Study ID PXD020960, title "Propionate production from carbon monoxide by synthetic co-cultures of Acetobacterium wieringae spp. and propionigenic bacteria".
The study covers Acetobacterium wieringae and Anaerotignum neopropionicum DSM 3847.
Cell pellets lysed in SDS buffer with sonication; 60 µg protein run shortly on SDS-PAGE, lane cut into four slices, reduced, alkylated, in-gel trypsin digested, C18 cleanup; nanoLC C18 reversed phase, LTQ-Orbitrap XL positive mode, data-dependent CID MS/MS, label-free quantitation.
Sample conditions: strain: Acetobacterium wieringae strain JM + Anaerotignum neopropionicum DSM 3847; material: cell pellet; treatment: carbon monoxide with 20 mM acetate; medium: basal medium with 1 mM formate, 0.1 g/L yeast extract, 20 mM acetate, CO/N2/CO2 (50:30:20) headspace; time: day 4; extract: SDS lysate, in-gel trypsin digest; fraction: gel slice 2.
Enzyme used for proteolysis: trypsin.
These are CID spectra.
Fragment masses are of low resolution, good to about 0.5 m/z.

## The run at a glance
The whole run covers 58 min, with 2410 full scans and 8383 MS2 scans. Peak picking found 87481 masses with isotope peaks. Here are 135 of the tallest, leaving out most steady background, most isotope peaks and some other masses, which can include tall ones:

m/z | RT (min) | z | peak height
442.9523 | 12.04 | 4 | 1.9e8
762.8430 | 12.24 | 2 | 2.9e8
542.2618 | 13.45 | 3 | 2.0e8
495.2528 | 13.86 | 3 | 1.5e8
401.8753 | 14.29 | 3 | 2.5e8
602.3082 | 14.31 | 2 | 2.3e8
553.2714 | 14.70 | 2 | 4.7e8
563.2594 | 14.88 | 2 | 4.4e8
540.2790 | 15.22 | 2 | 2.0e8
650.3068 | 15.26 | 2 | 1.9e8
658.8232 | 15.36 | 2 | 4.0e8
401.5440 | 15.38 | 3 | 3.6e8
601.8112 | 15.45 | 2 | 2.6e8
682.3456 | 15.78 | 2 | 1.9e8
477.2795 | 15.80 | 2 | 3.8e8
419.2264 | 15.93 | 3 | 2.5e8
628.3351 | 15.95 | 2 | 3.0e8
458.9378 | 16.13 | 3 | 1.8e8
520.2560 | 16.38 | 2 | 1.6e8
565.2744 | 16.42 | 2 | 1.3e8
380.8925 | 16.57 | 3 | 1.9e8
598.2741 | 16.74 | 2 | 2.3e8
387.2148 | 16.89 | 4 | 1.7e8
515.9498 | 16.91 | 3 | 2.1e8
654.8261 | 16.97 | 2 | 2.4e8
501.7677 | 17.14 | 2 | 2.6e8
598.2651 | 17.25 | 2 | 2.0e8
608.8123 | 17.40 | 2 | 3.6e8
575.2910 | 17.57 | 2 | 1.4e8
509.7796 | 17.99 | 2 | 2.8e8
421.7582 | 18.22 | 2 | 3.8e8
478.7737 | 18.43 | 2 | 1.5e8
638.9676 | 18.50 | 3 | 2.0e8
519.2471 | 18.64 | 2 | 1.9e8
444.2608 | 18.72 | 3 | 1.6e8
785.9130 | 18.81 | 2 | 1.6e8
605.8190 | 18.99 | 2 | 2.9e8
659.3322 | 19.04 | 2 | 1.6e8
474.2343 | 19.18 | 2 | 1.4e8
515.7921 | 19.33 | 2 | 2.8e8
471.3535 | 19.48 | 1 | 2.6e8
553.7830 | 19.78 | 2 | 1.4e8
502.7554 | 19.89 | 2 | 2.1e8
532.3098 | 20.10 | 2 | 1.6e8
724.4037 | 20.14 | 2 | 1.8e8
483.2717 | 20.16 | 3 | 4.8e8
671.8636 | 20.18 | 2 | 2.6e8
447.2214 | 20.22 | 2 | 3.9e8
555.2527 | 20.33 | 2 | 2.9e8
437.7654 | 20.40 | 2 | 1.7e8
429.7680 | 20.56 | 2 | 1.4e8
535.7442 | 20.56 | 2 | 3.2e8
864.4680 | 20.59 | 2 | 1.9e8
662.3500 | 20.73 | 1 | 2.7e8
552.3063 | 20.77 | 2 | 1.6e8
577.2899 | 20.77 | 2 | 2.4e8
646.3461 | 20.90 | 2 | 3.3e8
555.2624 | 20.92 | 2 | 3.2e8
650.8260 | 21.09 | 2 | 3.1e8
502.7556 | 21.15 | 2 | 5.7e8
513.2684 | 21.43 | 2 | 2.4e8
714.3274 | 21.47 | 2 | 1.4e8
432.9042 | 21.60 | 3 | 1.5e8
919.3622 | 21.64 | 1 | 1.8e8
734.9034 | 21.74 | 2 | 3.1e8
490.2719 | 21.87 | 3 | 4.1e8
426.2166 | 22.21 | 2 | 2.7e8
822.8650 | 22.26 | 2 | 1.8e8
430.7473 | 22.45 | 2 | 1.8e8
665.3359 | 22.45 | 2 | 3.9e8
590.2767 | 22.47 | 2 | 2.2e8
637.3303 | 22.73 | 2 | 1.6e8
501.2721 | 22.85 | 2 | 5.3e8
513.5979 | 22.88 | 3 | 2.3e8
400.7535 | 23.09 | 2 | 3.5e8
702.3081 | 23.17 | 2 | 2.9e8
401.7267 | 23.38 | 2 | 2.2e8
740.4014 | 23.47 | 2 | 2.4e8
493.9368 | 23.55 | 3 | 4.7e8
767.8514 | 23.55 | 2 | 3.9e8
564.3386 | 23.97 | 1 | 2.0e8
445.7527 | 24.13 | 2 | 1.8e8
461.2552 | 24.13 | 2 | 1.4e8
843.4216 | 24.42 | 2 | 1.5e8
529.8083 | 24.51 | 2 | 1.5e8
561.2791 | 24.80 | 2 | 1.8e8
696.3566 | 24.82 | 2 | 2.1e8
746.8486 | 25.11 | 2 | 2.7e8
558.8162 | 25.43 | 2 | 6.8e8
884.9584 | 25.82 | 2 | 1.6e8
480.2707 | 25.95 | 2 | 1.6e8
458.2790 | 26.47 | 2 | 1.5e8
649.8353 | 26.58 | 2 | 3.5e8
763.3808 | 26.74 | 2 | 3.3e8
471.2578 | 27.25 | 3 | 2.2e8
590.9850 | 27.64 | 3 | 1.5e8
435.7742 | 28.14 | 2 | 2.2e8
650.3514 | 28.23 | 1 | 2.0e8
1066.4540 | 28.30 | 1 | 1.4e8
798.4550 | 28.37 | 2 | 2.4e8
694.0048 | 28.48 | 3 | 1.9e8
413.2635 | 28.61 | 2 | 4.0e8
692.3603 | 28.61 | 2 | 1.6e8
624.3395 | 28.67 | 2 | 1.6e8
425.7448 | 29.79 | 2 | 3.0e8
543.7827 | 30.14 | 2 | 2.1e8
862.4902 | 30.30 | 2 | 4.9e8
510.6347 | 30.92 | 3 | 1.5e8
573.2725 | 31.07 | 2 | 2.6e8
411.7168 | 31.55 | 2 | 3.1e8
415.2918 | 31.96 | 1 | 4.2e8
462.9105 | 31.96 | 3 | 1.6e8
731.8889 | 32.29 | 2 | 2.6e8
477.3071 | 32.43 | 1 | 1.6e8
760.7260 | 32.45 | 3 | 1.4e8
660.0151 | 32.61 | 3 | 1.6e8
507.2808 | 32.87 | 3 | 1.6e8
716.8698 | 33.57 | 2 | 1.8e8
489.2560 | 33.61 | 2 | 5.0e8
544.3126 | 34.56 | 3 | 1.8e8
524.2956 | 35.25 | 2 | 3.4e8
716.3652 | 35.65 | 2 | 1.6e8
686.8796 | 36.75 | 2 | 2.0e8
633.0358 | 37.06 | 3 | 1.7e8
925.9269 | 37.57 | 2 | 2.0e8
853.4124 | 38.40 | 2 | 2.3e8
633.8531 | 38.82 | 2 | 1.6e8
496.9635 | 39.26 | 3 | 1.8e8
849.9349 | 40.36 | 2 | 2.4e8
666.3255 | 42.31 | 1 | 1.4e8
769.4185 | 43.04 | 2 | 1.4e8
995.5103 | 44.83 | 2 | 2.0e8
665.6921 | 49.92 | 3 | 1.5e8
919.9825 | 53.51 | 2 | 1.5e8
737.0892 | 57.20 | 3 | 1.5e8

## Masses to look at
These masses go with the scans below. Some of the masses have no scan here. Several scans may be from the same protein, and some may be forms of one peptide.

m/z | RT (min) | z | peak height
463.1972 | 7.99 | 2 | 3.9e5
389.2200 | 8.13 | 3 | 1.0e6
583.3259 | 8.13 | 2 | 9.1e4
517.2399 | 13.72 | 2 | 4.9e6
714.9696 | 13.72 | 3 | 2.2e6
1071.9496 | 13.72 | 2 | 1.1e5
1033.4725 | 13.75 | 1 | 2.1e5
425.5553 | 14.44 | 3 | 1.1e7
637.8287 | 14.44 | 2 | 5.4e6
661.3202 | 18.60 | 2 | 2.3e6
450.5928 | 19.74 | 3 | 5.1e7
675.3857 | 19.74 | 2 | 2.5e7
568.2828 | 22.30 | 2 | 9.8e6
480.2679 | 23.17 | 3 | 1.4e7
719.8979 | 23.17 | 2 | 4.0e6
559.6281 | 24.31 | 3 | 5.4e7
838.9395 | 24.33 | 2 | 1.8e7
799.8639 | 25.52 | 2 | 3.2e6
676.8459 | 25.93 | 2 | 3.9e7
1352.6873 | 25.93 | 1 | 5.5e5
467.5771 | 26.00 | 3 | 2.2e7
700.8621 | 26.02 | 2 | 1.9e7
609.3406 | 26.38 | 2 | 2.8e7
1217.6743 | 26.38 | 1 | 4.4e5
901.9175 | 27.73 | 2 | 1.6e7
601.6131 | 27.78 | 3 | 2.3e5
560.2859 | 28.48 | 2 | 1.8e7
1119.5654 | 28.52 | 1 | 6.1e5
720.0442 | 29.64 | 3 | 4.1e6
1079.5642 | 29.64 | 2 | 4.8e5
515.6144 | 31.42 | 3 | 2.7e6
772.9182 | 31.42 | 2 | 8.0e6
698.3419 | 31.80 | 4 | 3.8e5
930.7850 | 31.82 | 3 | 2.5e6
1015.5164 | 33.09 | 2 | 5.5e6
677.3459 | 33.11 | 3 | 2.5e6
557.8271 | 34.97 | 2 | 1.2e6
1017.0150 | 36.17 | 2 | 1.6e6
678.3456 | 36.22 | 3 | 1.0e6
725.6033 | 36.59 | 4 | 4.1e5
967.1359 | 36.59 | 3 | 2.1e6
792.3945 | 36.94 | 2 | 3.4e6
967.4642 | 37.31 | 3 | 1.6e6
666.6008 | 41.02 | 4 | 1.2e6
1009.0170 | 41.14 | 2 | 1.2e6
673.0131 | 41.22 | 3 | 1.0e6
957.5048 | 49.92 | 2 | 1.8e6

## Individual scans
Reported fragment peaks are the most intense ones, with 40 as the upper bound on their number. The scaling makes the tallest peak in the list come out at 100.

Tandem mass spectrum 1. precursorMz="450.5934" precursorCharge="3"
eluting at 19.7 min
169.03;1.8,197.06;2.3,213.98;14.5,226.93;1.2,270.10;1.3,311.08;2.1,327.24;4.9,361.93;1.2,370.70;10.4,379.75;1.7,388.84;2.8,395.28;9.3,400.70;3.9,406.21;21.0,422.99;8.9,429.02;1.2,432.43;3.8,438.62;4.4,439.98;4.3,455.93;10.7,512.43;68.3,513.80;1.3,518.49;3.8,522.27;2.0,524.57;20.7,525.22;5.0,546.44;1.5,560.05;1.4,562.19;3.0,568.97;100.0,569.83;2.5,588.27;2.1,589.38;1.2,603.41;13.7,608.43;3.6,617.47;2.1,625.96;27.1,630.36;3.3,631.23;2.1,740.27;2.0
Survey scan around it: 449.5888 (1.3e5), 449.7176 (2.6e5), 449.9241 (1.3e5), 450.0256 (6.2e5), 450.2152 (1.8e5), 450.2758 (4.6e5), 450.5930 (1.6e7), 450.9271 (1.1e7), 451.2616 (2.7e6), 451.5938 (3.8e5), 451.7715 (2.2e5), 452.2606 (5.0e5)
Putative IDs:
- VNLLVAHGGSNIR, probability 99%
Protein: NADP-reducing hydrogenase subunit HndC (hndD, A0A1F2PKU0)
Peak identities: y(11)++ (568.97), y(10)++ (512.43), y(12)++ (625.96), y(8)++ (406.21), b(2) (213.98), y(6) (603.41), y(9)++ (455.93), y(7)++ (370.70), b(3) (327.24), b(2)-NH3 (197.06), b(12)++ (588.27)

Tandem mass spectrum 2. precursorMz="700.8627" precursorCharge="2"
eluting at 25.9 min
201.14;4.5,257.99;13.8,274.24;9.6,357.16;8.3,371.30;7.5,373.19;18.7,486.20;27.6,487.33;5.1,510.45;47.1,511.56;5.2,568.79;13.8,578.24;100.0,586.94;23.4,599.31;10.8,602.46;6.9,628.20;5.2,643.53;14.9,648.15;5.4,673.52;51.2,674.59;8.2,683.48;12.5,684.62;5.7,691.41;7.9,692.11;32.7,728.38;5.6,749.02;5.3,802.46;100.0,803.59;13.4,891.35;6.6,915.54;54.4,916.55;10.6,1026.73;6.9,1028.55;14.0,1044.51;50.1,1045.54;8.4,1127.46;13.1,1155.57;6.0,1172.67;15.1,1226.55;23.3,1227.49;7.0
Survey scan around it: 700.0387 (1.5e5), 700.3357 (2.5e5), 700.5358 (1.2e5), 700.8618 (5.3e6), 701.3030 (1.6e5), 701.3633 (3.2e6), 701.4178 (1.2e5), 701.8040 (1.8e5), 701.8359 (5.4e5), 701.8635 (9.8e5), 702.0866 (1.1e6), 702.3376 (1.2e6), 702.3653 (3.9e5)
Putative IDs:
- DIQEIEYHVVR, probability 99%
Protein: NADP-reducing hydrogenase subunit HndC (hndD, A0A1F2PKU0)
Peak identities: y(6) (802.46), y(7) (915.54), y(5) (673.52), y(8) (1044.51), y(4) (510.45), p-H2O++ (692.11), b(4) (486.20), y(9)++ (586.94), b(10) (1226.55), y(3) (373.19), y(9) (1172.67), y(10)++ (643.53), b(8) (1028.55), y(6) isotope (803.59), b(9) (1127.46), b(5) (599.31), y(7) isotope (916.55), y(2) (274.24), y(8) isotope (1045.54), b(3) (357.16), y(5) isotope (674.59), b(10) isotope (1227.49), b(7) (891.35), y(9)-NH3 (1155.57), b(6) (728.38), y(4) isotope (511.56), b(4) isotope (487.33), a(2) (201.14)

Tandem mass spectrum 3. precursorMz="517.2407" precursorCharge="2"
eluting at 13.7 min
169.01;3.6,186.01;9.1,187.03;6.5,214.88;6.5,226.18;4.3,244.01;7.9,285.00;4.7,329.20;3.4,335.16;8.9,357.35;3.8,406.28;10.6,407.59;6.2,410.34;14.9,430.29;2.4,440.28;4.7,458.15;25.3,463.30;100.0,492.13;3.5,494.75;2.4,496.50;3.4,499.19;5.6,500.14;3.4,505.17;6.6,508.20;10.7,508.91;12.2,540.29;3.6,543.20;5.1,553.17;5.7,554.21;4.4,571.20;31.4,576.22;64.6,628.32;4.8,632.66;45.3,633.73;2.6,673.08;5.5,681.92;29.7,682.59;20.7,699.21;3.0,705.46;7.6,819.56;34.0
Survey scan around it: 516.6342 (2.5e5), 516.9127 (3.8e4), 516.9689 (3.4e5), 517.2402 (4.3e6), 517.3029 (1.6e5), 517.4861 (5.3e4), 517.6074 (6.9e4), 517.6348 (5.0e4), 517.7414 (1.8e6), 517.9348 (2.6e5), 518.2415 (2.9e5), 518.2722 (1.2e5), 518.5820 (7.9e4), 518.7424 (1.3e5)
Putative IDs:
- DVNEIGAC(+57.02)R, probability 99%
Protein: NADP-reducing hydrogenase subunit HndC (hndD, A0A1F2PKU0)
Peak identities: y(4) (463.30), y(5) (576.22), y(7) (819.56), b(5) (571.20), b(4) (458.15), y(7)++ (410.34), p-H2O++ (508.20), y(3) (406.28), y(2) (335.16), y(6) (705.46), b(5)-H2O (553.17), b(6) (628.32), b(4)-H2O (440.28), b(3) (329.20), b(7) (699.21)

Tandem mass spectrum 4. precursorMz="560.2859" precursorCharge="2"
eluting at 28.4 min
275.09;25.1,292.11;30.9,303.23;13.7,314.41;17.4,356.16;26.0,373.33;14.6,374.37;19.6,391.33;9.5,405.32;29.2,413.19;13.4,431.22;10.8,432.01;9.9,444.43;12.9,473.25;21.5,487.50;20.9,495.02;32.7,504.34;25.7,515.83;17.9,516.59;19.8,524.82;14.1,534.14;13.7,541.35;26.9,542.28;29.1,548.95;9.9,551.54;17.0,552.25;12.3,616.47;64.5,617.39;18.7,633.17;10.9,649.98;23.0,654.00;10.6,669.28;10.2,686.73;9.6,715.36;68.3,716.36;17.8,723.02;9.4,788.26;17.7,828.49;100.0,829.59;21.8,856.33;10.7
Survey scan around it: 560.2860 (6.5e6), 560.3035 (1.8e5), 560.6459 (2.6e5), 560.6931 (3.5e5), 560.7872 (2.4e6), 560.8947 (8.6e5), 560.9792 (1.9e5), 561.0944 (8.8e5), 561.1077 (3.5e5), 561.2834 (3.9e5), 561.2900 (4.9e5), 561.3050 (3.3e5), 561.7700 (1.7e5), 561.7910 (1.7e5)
Putative IDs:
- MC(+57.02)LVEIAGAR, probability 99%
Protein: NADP-reducing hydrogenase subunit HndC (hndD, A0A1F2PKU0)
Peak identities: y(8) (828.49), y(7) (715.36), y(6) (616.47), y(9)++ (495.02), b(2) (292.11), b(3) (405.32), b(4) (504.34), y(8) isotope (829.59), y(5) (487.50), y(4) (374.37), y(6) isotope (617.39), y(7) isotope (716.36), p-H2O++ (551.54), y(3) (303.23)

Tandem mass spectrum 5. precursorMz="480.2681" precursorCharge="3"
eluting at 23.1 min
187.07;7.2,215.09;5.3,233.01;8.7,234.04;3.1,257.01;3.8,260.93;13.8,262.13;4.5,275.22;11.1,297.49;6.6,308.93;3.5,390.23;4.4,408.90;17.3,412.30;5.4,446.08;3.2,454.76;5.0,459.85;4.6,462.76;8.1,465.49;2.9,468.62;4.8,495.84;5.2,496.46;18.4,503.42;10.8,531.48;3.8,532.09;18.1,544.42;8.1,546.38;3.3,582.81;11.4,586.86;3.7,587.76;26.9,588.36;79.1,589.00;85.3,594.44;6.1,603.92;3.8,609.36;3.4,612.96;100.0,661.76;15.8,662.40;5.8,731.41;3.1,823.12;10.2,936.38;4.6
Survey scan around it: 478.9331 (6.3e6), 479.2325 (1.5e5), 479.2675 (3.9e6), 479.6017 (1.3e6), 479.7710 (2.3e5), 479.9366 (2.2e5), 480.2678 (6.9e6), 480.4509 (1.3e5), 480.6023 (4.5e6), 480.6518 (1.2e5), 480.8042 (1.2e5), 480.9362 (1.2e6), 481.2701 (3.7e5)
Putative IDs:
- TIHEINDLLDKK, probability 99%
Protein: Glutamyl-tRNA(Gln) amidotransferase subunit A (gatA, A0ABY6HF40)
Peak identities: y(10)++ (612.96), y(10)+++ (408.90), b(10)++ (582.81), y(2) (275.22), y(4) (503.42), y(9)++ (544.42), a(2) (187.07), b(5) (594.44), b(7)++ (412.30), b(2) (215.09), b(8)-H2O++ (459.85), b(8) (936.38), y(3) (390.23), y(10)-H2O++ (603.92), y(5)++ (308.93), y(6) (731.41)

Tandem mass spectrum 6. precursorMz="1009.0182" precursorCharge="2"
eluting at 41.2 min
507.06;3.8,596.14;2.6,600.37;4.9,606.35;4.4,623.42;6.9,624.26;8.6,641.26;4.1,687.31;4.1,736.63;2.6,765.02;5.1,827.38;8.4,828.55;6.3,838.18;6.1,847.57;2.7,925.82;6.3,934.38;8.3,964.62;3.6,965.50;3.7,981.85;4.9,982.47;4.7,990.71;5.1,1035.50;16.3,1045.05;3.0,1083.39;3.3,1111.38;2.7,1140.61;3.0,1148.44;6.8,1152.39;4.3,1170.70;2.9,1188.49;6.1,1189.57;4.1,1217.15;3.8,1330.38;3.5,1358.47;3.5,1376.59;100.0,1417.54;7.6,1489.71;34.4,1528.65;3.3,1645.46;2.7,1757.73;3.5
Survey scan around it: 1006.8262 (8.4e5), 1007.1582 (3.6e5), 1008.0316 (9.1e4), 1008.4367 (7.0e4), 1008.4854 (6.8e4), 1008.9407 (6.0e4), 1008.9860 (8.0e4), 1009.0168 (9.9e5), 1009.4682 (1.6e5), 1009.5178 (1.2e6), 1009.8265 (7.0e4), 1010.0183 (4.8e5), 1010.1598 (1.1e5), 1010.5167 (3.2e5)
Putative IDs:
- VTNGGVLPMITSC(+57.02)SPGWIK, probability 99%
Protein: NADP-reducing hydrogenase subunit HndC (hndD, A0A1F2PKU0)
Peak identities: y(12) (1376.59), y(13) (1489.71), y(9) (1035.50), b(7)-NH3 (624.26), y(8) (934.38), b(14) (1417.54), b(7)-H2O (623.42), y(10) (1148.44), y(5) (600.37), b(10) (982.47), b(7) (641.26), y(6) (687.31), b(10)-NH3 (965.50), b(17) (1757.73), b(11) (1083.39), b(12) (1170.70)

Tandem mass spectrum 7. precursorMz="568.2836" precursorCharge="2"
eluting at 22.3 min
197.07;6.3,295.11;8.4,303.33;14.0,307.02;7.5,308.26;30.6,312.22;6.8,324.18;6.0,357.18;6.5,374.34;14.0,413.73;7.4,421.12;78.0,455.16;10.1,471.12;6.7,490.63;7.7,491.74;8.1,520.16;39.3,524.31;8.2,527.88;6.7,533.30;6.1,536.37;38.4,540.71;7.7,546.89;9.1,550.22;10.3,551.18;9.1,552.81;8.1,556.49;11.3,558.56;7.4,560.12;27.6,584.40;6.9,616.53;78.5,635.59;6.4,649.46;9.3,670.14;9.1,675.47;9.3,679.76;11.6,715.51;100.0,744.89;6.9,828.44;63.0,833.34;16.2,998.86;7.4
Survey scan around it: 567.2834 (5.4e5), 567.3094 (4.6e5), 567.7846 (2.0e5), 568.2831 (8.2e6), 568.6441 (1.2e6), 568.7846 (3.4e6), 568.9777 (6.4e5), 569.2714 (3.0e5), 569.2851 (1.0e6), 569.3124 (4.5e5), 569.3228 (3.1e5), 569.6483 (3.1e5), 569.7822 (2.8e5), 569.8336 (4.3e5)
Against scan 4, the neutral mass is about 16.00 Da heavier. The peaks in common include scan 4's y(3), y(4), y(6), y(7) and y(8). Moved by the same mass: that scan's b(2) to 308.26, b(3) to 421.12, b(4) to 520.16.
Putative IDs:
- M(+15.99)C(+57.02)LVEIAGAR, probability 99%
Protein: NADP-reducing hydrogenase subunit HndC (hndD, A0A1F2PKU0)
Peak identities: y(7) (715.51), y(6) (616.53), b(3) (421.12), y(8) (828.44), b(4) (520.16), b(2) (308.26), b(7) (833.34), y(4) (374.34), y(3) (303.33), b(5) (649.46), y(4)-NH3 (357.18)

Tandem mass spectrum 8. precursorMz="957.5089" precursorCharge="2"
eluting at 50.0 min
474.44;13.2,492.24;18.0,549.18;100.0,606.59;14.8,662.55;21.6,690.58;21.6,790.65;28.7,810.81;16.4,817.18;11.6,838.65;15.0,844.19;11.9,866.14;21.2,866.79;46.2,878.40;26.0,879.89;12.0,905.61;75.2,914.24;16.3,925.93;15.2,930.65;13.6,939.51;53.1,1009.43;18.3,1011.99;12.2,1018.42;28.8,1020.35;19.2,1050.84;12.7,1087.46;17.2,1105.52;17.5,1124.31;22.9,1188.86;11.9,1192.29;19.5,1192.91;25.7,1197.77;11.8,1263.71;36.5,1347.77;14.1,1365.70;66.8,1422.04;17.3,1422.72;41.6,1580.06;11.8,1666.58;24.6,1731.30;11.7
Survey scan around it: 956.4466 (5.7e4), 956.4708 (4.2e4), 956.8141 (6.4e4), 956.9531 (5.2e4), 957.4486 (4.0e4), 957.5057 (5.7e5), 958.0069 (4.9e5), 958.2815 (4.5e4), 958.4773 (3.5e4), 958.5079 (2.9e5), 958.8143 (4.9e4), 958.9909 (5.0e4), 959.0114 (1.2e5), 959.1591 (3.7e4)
Putative IDs:
- YGLVAFASSLDQIGPFTK, probability 99%
Protein: Glutamyl-tRNA(Gln) amidotransferase subunit A (gatA, A0ABY6HF40)
Peak identities: y(5) (549.18), y(8) (905.61), b(13) (1365.70), b(14) (1422.72), y(12) (1263.71), y(9) (1018.42), y(7) or y(15)++ (790.65), b(9)-H2O (878.40), b(16) (1666.58), b(11) (1124.31), y(6) (662.55), b(10) (1009.43), y(4) (492.24), y(10) (1105.52), y(10)-H2O (1087.46), y(16)-H2O++ (838.65), b(13)-H2O (1347.77)

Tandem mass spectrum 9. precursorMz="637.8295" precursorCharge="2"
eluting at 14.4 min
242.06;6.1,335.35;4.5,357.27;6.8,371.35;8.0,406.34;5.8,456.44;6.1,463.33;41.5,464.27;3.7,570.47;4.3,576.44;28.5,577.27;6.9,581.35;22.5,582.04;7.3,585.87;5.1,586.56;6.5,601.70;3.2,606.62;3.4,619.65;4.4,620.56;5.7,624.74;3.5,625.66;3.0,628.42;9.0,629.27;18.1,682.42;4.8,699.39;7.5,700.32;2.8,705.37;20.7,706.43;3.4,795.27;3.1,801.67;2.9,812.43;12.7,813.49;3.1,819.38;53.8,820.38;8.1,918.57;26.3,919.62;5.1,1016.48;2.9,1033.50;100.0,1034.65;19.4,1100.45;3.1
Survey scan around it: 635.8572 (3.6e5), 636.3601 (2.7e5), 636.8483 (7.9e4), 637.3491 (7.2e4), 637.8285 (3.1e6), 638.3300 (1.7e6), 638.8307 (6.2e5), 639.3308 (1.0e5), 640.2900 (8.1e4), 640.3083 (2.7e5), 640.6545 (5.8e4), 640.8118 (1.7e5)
Against scan 3, this peptide measures about 241.18 Da heavier. The peaks in common include scan 3's y(2), y(3), y(4), y(5), y(6) and y(7). Moved by the same mass: scan 3's b(3) to 570.47 (b(5) here), b(4) to 699.39 (b(6) here), b(5) to 812.43 (b(7) here).
Putative IDs:
- LKDVNEIGAC(+57.02)R, probability 99%
Protein: NADP-reducing hydrogenase subunit HndC (hndD, A0A1F2PKU0)
Peak identities: y(9) (1033.50), y(7) (819.38), y(4) (463.33), y(5) (576.44), y(8) (918.57), y(10)++ (581.35), y(6) (705.37), y(9) isotope (1034.65), b(7) (812.43), y(7) isotope (820.38), b(6) (699.39), y(5) isotope (577.27), b(3) (357.27), b(2) (242.06), b(4) (456.44), y(3) (406.34), y(8) isotope (919.62), b(6)-NH3 (682.42), y(2) (335.35), b(5) (570.47), y(4) isotope (464.27), y(6) isotope (706.43), b(7) isotope (813.49), b(10) (1100.45), y(9)-NH3 (1016.48), b(6) isotope (700.32)

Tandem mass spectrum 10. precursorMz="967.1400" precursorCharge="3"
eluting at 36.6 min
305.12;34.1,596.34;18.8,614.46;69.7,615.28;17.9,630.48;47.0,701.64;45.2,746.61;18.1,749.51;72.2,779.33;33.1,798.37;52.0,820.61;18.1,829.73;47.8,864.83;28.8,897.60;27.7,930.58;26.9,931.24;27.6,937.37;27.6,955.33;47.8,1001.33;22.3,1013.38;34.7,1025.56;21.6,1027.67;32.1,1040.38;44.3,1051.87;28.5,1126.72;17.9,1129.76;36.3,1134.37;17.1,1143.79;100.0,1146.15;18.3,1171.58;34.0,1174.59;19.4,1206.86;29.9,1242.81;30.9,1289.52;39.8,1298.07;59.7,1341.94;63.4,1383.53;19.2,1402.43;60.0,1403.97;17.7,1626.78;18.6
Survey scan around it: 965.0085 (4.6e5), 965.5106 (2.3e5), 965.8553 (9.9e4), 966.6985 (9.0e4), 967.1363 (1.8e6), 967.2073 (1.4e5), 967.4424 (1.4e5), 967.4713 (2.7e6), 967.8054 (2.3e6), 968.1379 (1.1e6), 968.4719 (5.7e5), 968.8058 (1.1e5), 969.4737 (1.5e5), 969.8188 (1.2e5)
Putative IDs:
- LADTHFIELMAC(+57.02)PGGC(+57.02)VNGGGQPIVSAK, probability 90%
Protein: NADP-reducing hydrogenase subunit HndC (hndD, A0A1F2PKU0)
Peak identities: b(22)++ (1143.79), y(16)++ (749.51), y(6) (614.46), b(26)++ (1341.94), b(12) (1402.43), b(25)++ (1298.07), b(7) (798.37), y(17)++ (829.73), b(9) (1040.38), y(3) (305.12), b(10) (1171.58), b(14)++ (779.33), y(11) (1027.67), b(11) (1242.81), y(18)++ (864.83), y(21)++ (1051.87), b(17)++ (937.37), y(19)++ (930.58), y(6)-H2O (596.34), y(17)-H2O++ (820.61), y(12) (1126.72), y(6) isotope (615.28), b(22)-H2O++ (1134.37)

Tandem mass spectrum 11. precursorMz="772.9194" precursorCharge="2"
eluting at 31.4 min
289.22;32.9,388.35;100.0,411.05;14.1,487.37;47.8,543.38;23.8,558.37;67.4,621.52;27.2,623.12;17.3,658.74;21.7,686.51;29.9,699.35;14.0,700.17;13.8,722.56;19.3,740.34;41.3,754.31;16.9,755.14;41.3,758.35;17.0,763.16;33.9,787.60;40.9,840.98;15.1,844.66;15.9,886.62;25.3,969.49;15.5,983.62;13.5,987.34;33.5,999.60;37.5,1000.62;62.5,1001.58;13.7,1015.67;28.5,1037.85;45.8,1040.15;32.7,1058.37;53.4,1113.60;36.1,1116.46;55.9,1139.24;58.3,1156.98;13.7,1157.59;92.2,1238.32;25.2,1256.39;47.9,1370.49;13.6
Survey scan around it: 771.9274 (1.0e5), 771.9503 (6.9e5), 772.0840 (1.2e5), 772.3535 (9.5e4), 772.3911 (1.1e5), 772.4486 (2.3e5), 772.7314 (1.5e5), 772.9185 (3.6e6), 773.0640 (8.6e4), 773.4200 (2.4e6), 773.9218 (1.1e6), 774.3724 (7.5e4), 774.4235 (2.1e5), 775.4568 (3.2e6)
Putative IDs:
- EVTVTEVTQAVVNR, probability 99%
Protein: Glutamyl-tRNA(Gln) amidotransferase subunit A (gatA, A0ABY6HF40)
Peak identities: y(3) (388.35), b(11) (1157.59), y(5) (558.37), y(10) (1116.46), b(10) (1058.37), y(4) (487.37), b(7)-H2O (740.34), y(7) (787.60), b(9) (987.34), y(2) (289.22), y(6) (686.51), y(9) (1015.67), y(8) (886.62), b(7) (758.35), b(9)-H2O (969.49)

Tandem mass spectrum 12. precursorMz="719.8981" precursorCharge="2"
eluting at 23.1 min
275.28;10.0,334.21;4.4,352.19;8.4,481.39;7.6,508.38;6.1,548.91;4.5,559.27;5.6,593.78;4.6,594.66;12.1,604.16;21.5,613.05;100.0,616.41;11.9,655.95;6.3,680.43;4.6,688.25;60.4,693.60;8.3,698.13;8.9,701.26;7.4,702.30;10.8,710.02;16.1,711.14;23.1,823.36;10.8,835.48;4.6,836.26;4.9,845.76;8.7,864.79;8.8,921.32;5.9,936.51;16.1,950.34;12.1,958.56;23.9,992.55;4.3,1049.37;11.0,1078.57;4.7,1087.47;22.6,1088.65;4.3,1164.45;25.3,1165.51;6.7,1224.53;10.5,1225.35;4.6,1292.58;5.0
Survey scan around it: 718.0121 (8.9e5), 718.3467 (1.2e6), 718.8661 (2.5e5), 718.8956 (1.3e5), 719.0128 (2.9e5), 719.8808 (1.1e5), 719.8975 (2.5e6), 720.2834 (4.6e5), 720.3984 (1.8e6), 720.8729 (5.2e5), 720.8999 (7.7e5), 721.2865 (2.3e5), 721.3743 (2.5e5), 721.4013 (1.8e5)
Same neutral mass as scan 5, at another charge and at about the same time. Shared peaks include that scan's b(8), y(2) and y(10)++.
Putative IDs:
- TIHEINDLLDKK, probability 99%
Protein: Glutamyl-tRNA(Gln) amidotransferase subunit A (gatA, A0ABY6HF40)
Peak identities: y(10)++ (613.05), b(10) (1164.45), y(8) (958.56), p-H2O++ (711.14), y(9) (1087.47), b(8) (936.51), y(5) (616.41), b(9) (1049.37), b(7) (823.36), y(10) (1224.53), y(2) (275.28), y(7) (845.76), b(3) (352.19), b(4) (481.39), b(10) isotope (1165.51), b(11) (1292.58), a(6) (680.43), y(10) isotope (1225.35), b(3)-H2O (334.21), y(9) isotope (1088.65)

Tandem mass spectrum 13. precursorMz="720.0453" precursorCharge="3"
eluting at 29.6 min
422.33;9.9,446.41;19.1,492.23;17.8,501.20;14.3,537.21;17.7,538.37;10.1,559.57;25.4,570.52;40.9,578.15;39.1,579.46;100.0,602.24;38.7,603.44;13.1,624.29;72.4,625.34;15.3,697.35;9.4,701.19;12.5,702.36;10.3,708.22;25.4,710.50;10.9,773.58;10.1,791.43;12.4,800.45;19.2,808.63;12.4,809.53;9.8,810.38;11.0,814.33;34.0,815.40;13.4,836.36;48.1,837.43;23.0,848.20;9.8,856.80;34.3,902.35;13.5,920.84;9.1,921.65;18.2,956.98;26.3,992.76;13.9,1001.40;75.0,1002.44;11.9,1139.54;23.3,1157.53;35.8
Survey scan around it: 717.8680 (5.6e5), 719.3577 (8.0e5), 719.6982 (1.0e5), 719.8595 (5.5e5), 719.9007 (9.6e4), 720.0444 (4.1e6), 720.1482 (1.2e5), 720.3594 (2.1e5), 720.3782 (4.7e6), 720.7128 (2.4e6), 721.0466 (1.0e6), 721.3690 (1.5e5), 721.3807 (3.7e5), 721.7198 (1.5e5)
Putative IDs:
- KINGQEMTVPEGTTILEAAR, probability 90%
Protein: NADP-reducing hydrogenase subunit HndC (hndD, A0A1F2PKU0)
Peak identities: y(11)++ (579.46), b(9) (1001.40), y(11) (1157.53), b(16)++ (856.80), b(18)++ (956.98), y(11)-H2O (1139.54), b(15)++ or y(15)-H2O++ (800.45), b(17)++ (921.65), b(9)++ (501.20), b(19)++ (992.76), b(8) (902.35), b(15)-H2O++ (791.43), b(9) isotope (1002.44)

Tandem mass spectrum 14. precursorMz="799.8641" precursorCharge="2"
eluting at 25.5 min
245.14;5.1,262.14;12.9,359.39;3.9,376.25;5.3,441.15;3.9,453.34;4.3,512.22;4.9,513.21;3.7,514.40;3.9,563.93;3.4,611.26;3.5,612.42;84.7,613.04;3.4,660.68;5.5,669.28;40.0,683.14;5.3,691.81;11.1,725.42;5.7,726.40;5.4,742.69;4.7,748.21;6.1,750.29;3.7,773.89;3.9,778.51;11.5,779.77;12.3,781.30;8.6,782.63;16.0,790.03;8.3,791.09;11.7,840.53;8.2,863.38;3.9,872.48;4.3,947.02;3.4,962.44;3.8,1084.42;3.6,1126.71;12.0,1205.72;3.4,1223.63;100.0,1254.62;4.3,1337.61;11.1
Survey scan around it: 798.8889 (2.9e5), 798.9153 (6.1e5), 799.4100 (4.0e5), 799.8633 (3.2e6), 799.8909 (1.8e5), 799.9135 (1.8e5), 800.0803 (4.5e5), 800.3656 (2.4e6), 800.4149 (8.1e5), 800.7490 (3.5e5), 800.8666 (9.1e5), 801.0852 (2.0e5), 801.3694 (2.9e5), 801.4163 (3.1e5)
Putative IDs:
- NFNPPYNAEVYDR, probability 85%
Protein: Glutamyl-tRNA(Gln) amidotransferase subunit A (gatA, A0ABY6HF40)
Peak identities: y(10) (1223.63), y(10)++ (612.42), y(11)++ (669.28), b(2) (262.14), y(9) (1126.71), p-H2O++ (791.09), y(11) (1337.61), b(3) (376.25), b(2)-NH3 (245.14), y(3) (453.34), y(9)++ (563.93), y(10)-H2O (1205.72)

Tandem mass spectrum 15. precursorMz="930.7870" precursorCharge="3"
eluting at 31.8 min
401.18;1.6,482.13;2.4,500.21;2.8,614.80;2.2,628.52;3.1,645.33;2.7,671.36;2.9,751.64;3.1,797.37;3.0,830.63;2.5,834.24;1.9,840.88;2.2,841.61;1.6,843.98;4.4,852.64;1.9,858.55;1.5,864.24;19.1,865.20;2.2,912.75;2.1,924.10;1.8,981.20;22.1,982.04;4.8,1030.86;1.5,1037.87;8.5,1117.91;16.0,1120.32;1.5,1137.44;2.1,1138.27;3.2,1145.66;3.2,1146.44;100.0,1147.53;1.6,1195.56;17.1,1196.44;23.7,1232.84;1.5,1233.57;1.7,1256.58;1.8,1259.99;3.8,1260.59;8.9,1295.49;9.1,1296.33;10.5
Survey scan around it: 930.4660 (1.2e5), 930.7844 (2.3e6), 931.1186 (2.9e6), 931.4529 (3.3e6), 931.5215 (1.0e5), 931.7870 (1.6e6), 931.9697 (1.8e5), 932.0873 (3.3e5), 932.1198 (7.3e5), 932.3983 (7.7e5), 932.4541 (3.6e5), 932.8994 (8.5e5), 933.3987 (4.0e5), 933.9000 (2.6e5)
Putative IDs:
- SLAEVGC(+57.02)INC(+57.02)GQC(+57.02)IINC(+57.02)PVGALKEK, probability 99%
Protein: NADP-reducing hydrogenase subunit HndC (hndD, A0A1F2PKU0)
Peak identities: y(20)++ (1146.44), y(17)++ (981.20), y(23)+++ (864.24), y(21)++ (1195.56), y(19)++ (1117.91), y(23)++ (1295.49), y(22)++ (1260.59), y(18)++ (1037.87), y(15)++ (843.98), y(13)++ (751.64), y(21)+++ (797.37), y(12)++ (671.36), b(5) (500.21), b(5)-H2O (482.13), y(11)++ (614.80), b(4) (401.18)

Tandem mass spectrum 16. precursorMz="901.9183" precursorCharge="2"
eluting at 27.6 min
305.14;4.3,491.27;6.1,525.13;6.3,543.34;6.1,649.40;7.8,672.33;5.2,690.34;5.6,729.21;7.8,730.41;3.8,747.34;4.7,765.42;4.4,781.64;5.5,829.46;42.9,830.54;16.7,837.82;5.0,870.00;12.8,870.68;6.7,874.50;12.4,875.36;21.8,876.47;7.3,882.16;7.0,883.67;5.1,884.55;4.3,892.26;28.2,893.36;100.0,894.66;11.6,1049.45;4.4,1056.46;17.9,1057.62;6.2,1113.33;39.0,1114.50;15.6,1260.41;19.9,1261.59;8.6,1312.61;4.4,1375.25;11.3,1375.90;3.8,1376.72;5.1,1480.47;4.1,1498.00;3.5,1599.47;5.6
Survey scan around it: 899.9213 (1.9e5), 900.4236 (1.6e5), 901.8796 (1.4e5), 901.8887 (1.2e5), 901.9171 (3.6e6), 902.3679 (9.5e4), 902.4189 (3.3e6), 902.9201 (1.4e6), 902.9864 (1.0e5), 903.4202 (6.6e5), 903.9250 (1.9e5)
Putative IDs:
- AGLGEDFGYPM(+15.99)GTSVTGK, probability 99%
Protein: NADP-reducing hydrogenase subunit HndC (hndD, A0A1F2PKU0)
Peak identities: y(9) (893.36), y(11) (1113.33), b(9)-H2O (892.26), y(9)-H2O (875.36), y(12) (1260.41), y(10) (1056.46), y(11) isotope (1114.50), y(13) (1375.25), y(12) isotope (1261.59), b(8)-H2O (729.21), y(7) (649.40), b(6)-H2O (525.13), y(10) isotope (1057.62), y(5) (491.27), b(6) (543.34), b(7) (690.34), b(16) (1599.47), y(15)++ (781.64), b(7)-H2O (672.33), y(16)++ (837.82), b(8) (747.34), b(13) (1312.61), y(3) (305.14), b(15)-H2O (1480.47)

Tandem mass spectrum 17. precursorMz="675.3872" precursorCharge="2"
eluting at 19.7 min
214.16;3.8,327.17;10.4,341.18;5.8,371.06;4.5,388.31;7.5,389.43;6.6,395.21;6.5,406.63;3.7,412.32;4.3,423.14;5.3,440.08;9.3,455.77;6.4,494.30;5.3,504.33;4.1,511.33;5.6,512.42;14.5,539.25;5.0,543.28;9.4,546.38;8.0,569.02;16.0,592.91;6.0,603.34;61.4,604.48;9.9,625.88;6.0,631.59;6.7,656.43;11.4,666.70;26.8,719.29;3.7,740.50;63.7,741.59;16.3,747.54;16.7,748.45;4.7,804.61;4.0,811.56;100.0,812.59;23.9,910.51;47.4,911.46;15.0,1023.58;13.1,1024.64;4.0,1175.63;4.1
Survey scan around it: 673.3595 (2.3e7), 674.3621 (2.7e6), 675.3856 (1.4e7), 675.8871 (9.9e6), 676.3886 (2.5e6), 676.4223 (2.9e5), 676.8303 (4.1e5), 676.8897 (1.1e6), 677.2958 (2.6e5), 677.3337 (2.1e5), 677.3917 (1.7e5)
Same neutral mass as scan 1, in a different charge state and at about the same time. Recurring here: that scan's b(2), b(3), y(6), y(7)++, y(9)++, y(10)++, y(11)++ and y(12)++.
Putative IDs:
- VNLLVAHGGSNIR, probability 99%
Protein: NADP-reducing hydrogenase subunit HndC (hndD, A0A1F2PKU0)
Peak identities: y(8) (811.56), y(7) (740.50), y(6) (603.34), y(9) (910.51), p-H2O++ (666.70), y(8) isotope (812.59), b(7) (747.54), y(7) isotope (741.59), y(11)++ (569.02), y(9) isotope (911.46), y(10)++ (512.42), y(10) (1023.58), b(3) (327.17), y(6) isotope (604.48), b(4) (440.08), y(5) (546.38), y(9)++ (455.77), y(12)++ (625.88), a(5) (511.33), b(4)-NH3 (423.14), b(5) (539.25), b(7) isotope (748.45), y(7)++ (371.06), a(4) (412.32), b(12) (1175.63), b(8) (804.61), y(10) isotope (1024.64), b(2) (214.16)

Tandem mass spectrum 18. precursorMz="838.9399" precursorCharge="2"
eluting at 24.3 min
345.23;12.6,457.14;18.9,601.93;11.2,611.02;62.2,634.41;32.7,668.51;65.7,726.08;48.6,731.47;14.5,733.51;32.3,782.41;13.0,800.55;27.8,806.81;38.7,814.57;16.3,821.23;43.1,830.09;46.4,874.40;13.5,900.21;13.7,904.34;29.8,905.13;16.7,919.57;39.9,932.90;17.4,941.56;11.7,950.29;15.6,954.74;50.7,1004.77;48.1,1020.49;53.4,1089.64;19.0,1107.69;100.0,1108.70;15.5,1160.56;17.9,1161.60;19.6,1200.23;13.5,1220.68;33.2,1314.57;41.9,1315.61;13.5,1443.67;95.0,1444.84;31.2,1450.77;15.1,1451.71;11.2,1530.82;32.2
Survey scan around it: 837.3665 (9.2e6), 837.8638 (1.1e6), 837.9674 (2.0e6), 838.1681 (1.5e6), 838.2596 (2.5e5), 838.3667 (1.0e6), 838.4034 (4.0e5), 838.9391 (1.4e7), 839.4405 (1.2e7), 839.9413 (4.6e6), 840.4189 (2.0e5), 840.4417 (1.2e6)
Putative IDs:
- LIDDLSTSVVRDESK, probability 99%
Protein: NADP-reducing hydrogenase subunit HndC (hndD, A0A1F2PKU0)
Peak identities: y(10) (1107.69), b(13) (1443.67), y(12)++ (668.51), y(11)++ (611.02), y(9) (1020.49), y(13)++ (726.08), p-H2O++ (830.09), b(12) (1314.57), y(8) (919.57), y(11) (1220.68), y(5) (634.41), y(6) (733.51), b(14) (1530.82), b(13) isotope (1444.84), y(10)-H2O (1089.64), b(4) (457.14), y(7)-H2O (814.57), y(10) isotope (1108.70), y(13) (1450.77), b(12) isotope (1315.61), y(14)++ (782.41), y(3)-H2O (345.23), y(13) isotope (1451.71), y(11)-H2O++ (601.93)

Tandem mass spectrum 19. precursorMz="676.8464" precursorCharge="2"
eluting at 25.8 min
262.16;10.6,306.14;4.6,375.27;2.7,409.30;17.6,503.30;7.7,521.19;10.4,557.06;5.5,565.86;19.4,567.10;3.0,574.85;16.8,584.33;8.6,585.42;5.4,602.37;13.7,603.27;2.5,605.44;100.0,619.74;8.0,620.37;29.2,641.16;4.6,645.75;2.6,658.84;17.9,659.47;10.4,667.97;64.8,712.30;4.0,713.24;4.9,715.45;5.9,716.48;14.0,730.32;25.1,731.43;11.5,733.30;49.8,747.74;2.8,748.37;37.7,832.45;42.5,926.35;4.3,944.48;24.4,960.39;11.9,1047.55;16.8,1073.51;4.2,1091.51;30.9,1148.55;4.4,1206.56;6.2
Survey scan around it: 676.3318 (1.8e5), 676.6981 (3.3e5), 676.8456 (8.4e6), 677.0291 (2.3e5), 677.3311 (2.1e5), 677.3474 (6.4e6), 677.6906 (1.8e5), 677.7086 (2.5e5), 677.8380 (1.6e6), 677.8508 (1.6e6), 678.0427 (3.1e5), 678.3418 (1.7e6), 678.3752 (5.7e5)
Putative IDs:
- GFTSQVQPVFDK, probability 99%
Protein: NADP-reducing hydrogenase subunit HndC (hndD, A0A1F2PKU0)
Peak identities: y(5) (605.44), p-H2O++ (667.97), y(6) (733.30), y(7) (832.45), b(7) (748.37), b(10) (1091.51), b(6) (620.37), b(7)-H2O (730.32), b(9) (944.48), y(10)-H2O++ (565.86), y(3) (409.30), y(9) (1047.55), y(10)++ (574.85), b(6)-H2O (602.37), y(8) (960.39), b(7)-H2O isotope (731.43), y(2) (262.16), b(5) (521.19), b(5)-H2O (503.30), b(11) (1206.56), y(6)-H2O (715.45), b(3) (306.14), y(10) (1148.55), b(9)-H2O (926.35), b(10)-H2O (1073.51), b(4)-H2O (375.27)

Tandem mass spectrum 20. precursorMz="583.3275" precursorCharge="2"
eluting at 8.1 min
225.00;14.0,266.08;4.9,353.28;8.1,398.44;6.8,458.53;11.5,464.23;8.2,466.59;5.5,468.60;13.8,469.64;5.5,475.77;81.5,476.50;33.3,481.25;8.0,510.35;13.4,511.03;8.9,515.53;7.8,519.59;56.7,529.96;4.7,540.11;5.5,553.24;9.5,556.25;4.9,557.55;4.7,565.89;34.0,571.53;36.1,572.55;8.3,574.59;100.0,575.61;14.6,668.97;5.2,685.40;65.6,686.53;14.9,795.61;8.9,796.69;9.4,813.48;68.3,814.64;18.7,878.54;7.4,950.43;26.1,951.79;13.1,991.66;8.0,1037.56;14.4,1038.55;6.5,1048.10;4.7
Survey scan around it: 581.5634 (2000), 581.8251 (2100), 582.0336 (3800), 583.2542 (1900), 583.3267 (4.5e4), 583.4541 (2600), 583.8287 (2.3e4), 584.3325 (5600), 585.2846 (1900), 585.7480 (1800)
Putative IDs:
- KSHQNPSVIR, probability 99%
Protein: NADP-reducing hydrogenase subunit HndC (hndD, A0A1F2PKU0)
Peak identities: p-H2O++ (574.59), y(8)++ (475.77), y(7) (813.48), y(6) (685.40), y(9)++ (519.59), y(5) (571.53), y(8) (950.43), y(7) isotope (814.64), y(6) isotope (686.53), y(9) (1037.56), y(9)-H2O++ (510.35), y(5) isotope (572.55), b(4)-NH3 (464.23), b(3) (353.28), b(4) (481.25), b(9) (991.66), b(8) (878.54), y(7)-H2O++ (398.44), y(9) isotope (1038.55)

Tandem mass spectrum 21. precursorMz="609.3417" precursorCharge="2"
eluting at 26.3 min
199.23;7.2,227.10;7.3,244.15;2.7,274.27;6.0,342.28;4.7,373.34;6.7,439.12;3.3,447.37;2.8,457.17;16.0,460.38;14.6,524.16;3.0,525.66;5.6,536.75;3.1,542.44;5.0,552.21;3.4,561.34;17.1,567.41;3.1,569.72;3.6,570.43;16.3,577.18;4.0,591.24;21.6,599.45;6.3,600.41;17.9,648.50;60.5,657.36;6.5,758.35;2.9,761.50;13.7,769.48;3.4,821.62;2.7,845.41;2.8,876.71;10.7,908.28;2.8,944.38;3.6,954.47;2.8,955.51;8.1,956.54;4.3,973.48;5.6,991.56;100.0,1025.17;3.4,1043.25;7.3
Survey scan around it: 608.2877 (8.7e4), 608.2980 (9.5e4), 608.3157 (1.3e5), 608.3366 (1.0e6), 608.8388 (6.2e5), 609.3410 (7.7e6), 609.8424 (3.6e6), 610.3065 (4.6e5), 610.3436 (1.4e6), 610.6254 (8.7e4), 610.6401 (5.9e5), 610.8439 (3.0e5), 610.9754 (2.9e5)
Against scan 18, the neutral mass is about 459.20 Da lighter. Shared peaks include that scan's b(4). Moved by the same mass: that scan's y(6) to 274.27 (y(2) here), y(8) to 460.38 (y(4) here), y(9) to 561.34 (y(5) here), y(10) to 648.50 (y(6) here), y(11) to 761.50 (y(7) here).
Putative IDs:
- LIDDLSTSVVR, probability 99%
Protein: NADP-reducing hydrogenase subunit HndC (hndD, A0A1F2PKU0)
Peak identities: y(9) (991.56), y(6) (648.50), p-H2O++ (600.41), y(5) (561.34), b(5) (570.43), b(4) (457.17), y(4) (460.38), y(7) (761.50), y(8) (876.71), b(2) (227.10), a(2) (199.23), y(3) (373.34), b(6) (657.36), y(2) (274.27), y(9)-H2O (973.48), a(5) (542.44), b(3) (342.28), b(7) (758.35), b(8) (845.41)

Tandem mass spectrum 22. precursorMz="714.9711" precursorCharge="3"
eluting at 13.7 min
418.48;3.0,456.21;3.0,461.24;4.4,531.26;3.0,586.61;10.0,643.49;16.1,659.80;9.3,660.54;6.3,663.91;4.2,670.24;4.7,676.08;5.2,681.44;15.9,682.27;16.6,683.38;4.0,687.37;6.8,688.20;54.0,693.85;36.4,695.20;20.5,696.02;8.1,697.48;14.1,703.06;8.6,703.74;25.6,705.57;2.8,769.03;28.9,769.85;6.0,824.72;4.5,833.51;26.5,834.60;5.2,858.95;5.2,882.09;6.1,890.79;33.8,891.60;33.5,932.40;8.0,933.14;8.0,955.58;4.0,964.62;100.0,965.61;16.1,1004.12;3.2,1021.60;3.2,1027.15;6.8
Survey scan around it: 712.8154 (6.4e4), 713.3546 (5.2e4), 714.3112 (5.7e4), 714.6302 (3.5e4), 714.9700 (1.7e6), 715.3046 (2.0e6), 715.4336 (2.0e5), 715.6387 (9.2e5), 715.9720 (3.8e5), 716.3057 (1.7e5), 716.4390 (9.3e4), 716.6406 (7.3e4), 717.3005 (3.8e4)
Putative IDs:
- TNM(+15.99)DEFAM(+15.99)GSSTENSAYKK, probability 99%
Protein: Glutamyl-tRNA(Gln) amidotransferase subunit A (gatA, A0ABY6HF40)
Peak identities: y(17)++ (964.62), y(16)++ (890.79), y(14)++ (769.03), y(15)++ (833.51), y(13)++ (695.20), y(17)+++ (643.49), y(18)+++ (681.44), y(11)++ (586.61), y(12)++ (659.80), y(18)++ (1021.60)

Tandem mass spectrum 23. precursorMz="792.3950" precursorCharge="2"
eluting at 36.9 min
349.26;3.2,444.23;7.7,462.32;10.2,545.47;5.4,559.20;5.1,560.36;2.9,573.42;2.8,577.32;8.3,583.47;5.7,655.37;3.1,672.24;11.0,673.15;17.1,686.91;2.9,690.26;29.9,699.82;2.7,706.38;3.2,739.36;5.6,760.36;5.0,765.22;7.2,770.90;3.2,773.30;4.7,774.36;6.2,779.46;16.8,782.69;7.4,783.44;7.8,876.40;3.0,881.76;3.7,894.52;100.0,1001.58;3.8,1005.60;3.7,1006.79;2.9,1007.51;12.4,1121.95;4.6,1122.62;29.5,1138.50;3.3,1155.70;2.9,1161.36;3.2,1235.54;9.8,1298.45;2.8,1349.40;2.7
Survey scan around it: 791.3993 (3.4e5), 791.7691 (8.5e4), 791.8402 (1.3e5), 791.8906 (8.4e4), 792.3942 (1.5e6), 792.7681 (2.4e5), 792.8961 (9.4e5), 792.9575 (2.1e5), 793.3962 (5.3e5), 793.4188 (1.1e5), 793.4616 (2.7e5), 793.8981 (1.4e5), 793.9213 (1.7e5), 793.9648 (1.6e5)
Putative IDs:
- M(+15.99)SNIDIPTLC(+57.02)YLK, probability 99%
Protein: NADP-reducing hydrogenase subunit HndC (hndD, A0A1F2PKU0)
Peak identities: y(7) (894.52), b(6) (690.26), y(9) (1122.62), b(6)-NH3 (673.15), y(6)-H2O (779.46), y(8) (1007.51), b(6)-H2O (672.24), b(4) (462.32), y(10) (1235.54), b(5) (577.32), p-H2O++ (783.44), b(4)-H2O (444.23), y(4) (583.47), b(5)-H2O (559.20), b(9) (1001.58), b(3) (349.26), y(7)-H2O (876.40)

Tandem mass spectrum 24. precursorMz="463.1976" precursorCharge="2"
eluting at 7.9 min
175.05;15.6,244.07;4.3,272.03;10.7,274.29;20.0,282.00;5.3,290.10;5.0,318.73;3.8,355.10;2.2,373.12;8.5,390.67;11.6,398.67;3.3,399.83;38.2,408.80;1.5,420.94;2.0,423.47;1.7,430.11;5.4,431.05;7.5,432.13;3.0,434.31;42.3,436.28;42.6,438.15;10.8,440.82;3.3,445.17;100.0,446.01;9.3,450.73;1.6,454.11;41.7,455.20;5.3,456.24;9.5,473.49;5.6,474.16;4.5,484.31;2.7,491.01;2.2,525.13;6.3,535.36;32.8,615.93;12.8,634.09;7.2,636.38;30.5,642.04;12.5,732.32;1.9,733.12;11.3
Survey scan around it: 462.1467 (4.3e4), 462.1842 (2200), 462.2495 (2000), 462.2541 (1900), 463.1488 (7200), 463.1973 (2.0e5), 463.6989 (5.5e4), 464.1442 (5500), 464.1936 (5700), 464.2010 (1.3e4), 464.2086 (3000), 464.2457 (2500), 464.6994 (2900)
Putative IDs:
- EC(+57.02)TTC(+57.02)VR, probability 99%
Protein: NADP-reducing hydrogenase subunit HndC (hndD, A0A1F2PKU0)
Peak identities: y(3) (434.31), p-H2O++ (454.11), y(4) (535.36), y(5) (636.38), y(2) (274.29), y(1) (175.05), b(2)-H2O (272.03), b(3)-H2O (373.12), b(2) (290.10), b(4)-H2O (474.16), y(5)++ (318.73), y(6)++ (398.67)

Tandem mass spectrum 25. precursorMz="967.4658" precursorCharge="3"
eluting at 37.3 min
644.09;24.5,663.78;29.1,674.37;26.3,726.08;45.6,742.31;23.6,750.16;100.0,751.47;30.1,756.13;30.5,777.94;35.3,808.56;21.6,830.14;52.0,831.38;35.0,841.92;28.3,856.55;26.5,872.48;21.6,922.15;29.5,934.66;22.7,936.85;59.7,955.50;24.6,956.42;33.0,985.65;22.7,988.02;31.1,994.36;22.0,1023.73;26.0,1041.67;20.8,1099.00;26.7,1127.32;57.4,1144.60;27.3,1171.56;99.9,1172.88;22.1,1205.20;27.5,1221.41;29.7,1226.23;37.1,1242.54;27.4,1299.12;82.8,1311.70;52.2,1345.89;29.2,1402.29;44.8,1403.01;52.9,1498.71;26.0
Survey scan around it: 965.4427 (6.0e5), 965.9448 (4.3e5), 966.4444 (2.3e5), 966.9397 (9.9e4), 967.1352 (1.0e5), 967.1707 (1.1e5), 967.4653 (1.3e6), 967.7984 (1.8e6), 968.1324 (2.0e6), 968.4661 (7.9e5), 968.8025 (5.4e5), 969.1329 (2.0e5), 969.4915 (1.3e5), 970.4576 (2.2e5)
Compared with scan 10, this peptide measures about 0.98 Da heavier. The peaks in common include that scan's b(10), b(11) and y(17)++.
Putative IDs:
- LADTHFIELMAC(+57.02)PGGC(+57.02)VN(+0.98)GGGQPIVSAK, probability 90%
Protein: NADP-reducing hydrogenase subunit HndC (hndD, A0A1F2PKU0)
Peak identities: y(16)++ or b(13)++ (750.16), b(10) (1171.56), b(17)++ (936.85), y(12) (1127.32), y(17)++ (830.14), y(14)-H2O++ (663.78), b(11) (1242.54), y(9) (856.55), y(16) (1498.71), y(7) (742.31), b(18)-H2O++ (985.65), b(18)++ (994.36)

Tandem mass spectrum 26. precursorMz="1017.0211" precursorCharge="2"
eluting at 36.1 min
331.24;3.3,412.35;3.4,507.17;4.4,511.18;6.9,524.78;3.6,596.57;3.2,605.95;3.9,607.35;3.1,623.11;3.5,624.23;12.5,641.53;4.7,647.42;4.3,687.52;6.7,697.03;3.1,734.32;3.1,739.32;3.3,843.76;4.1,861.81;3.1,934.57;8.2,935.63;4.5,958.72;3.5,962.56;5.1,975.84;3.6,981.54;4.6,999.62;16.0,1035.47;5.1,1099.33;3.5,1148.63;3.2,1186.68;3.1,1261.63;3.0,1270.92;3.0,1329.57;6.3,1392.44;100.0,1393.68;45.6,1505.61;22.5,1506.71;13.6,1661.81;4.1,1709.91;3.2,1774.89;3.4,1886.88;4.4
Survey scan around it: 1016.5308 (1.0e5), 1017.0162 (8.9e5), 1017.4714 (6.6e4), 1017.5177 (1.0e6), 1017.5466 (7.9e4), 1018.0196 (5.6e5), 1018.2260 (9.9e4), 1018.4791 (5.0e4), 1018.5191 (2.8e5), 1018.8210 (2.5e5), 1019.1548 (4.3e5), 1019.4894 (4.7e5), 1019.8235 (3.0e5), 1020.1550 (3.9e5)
Compared with scan 6, the neutral mass is about 16.01 Da heavier. Recurring here: scan 6's b(7), y(6), y(8), y(9) and y(10). Shifted by that mass: that scan's b(12) to 1186.68, y(12) to 1392.44, y(13) to 1505.61.
Putative IDs:
- VTNGGVLPM(+15.99)ITSC(+57.02)SPGWIK, probability 90%
Protein: NADP-reducing hydrogenase subunit HndC (hndD, A0A1F2PKU0)
Peak identities: y(12) (1392.44), y(13) (1505.61), y(13) isotope (1506.71), b(7)-NH3 (624.23), y(8) (934.57), b(6)-NH3 (511.18), y(6) (687.52), b(13)-NH3 (1329.57), y(9) (1035.47), b(7) (641.53), b(10)-NH3 (981.54), y(8) isotope (935.63), b(18) (1886.88), y(15) (1661.81), b(5)-NH3 (412.35), y(10) (1148.63), b(12) (1186.68), y(12)++ (697.03)

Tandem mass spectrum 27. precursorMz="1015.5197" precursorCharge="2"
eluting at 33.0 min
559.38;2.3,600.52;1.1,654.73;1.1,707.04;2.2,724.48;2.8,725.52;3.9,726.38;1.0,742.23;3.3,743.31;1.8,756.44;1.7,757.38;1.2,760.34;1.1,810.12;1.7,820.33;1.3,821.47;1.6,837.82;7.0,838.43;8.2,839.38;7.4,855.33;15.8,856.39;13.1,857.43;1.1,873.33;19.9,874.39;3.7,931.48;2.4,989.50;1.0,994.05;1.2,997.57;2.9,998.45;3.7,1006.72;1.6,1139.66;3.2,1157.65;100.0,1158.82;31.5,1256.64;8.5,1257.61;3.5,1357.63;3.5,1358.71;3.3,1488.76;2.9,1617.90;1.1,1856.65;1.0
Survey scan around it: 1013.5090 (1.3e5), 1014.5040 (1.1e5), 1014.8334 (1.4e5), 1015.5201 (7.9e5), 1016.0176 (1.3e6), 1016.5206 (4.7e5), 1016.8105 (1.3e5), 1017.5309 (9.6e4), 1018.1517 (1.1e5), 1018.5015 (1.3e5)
Putative IDs:
- INGQEMTVPEGTTILEAAR, probability 99%
Protein: NADP-reducing hydrogenase subunit HndC (hndD, A0A1F2PKU0)
Peak identities: y(11) (1157.65), y(11) isotope (1158.82), b(8) (873.33), b(8)-H2O (855.33), y(12) (1256.64), y(13) (1357.63), y(14) (1488.76), y(9) (931.48), y(5) (559.38)

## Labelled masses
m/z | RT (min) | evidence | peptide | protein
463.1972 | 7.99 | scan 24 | EC(+57.02)TTC(+57.02)VR | hndD
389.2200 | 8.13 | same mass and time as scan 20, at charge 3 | KSHQNPSVIR | hndD
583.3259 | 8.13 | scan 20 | KSHQNPSVIR | hndD
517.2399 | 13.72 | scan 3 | DVNEIGAC(+57.02)R | hndD
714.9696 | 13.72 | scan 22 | TNM(+15.99)DEFAM(+15.99)GSSTENSAYKK | gatA
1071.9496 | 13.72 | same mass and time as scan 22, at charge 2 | TNM(+15.99)DEFAM(+15.99)GSSTENSAYKK | gatA
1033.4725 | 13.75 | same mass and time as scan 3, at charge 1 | DVNEIGAC(+57.02)R | hndD
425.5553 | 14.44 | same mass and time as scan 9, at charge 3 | LKDVNEIGAC(+57.02)R | hndD
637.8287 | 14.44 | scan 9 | LKDVNEIGAC(+57.02)R | hndD
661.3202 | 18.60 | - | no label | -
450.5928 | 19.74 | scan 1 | VNLLVAHGGSNIR | hndD
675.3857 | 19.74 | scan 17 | VNLLVAHGGSNIR | hndD
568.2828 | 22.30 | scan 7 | M(+15.99)C(+57.02)LVEIAGAR | hndD
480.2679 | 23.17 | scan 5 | TIHEINDLLDKK | gatA
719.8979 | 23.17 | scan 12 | TIHEINDLLDKK | gatA
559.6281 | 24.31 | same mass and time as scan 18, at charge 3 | LIDDLSTSVVRDESK | hndD
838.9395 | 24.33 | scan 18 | LIDDLSTSVVRDESK | hndD
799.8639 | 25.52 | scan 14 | NFNPPYNAEVYDR | gatA
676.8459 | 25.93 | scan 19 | GFTSQVQPVFDK | hndD
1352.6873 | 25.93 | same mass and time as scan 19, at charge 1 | GFTSQVQPVFDK | hndD
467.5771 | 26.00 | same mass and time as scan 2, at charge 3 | DIQEIEYHVVR | hndD
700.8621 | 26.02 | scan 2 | DIQEIEYHVVR | hndD
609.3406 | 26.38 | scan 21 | LIDDLSTSVVR | hndD
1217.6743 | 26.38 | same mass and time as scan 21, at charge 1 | LIDDLSTSVVR | hndD
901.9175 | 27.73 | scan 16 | AGLGEDFGYPM(+15.99)GTSVTGK | hndD
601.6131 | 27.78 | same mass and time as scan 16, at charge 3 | AGLGEDFGYPM(+15.99)GTSVTGK | hndD
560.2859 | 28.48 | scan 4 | MC(+57.02)LVEIAGAR | hndD
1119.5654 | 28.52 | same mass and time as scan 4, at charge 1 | MC(+57.02)LVEIAGAR | hndD
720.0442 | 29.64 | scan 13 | KINGQEMTVPEGTTILEAAR | hndD
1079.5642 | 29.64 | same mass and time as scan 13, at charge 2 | KINGQEMTVPEGTTILEAAR | hndD
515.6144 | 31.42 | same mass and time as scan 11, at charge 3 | EVTVTEVTQAVVNR | gatA
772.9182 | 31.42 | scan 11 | EVTVTEVTQAVVNR | gatA
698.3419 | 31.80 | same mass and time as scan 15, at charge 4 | SLAEVGC(+57.02)INC(+57.02)GQC(+57.02)IINC(+57.02)PVGALKEK | hndD
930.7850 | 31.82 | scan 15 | SLAEVGC(+57.02)INC(+57.02)GQC(+57.02)IINC(+57.02)PVGALKEK | hndD
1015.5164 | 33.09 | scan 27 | INGQEMTVPEGTTILEAAR | hndD
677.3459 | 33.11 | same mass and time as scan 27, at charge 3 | INGQEMTVPEGTTILEAAR | hndD
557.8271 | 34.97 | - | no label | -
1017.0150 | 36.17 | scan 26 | VTNGGVLPM(+15.99)ITSC(+57.02)SPGWIK | hndD
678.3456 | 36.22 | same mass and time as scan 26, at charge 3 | VTNGGVLPM(+15.99)ITSC(+57.02)SPGWIK | hndD
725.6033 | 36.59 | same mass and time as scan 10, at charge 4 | LADTHFIELMAC(+57.02)PGGC(+57.02)VNGGGQPIVSAK | hndD
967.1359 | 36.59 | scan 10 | LADTHFIELMAC(+57.02)PGGC(+57.02)VNGGGQPIVSAK | hndD
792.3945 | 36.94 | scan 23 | M(+15.99)SNIDIPTLC(+57.02)YLK | hndD
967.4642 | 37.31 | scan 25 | LADTHFIELMAC(+57.02)PGGC(+57.02)VN(+0.98)GGGQPIVSAK | hndD
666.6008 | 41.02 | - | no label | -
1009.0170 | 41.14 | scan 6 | VTNGGVLPMITSC(+57.02)SPGWIK | hndD
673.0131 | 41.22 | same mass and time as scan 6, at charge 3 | VTNGGVLPMITSC(+57.02)SPGWIK | hndD
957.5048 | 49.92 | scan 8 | YGLVAFASSLDQIGPFTK | gatA

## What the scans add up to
- Scans 1, 2, 3, 4, 6, 7, 9, 10, 13, 15, 16, 17, 18, 19, 20, 21, 23, 24, 25, 26 and 27: 17 peptides of NADP-reducing hydrogenase subunit HndC (hndD, A0A1F2PKU0). These scans cover residues 7-58, 99-105, 133-147, 173-209, 236-253, 288-306, 440-450, 468-480, 491-518 and 545-554 of its 583 residues.
- Scans 5, 8, 11, 12, 14 and 22: 5 peptides of Glutamyl-tRNA(Gln) amidotransferase subunit A (gatA, A0ABY6HF40). These scans cover residues 7-32, 98-110, 122-140 and 201-218 of its 490 residues.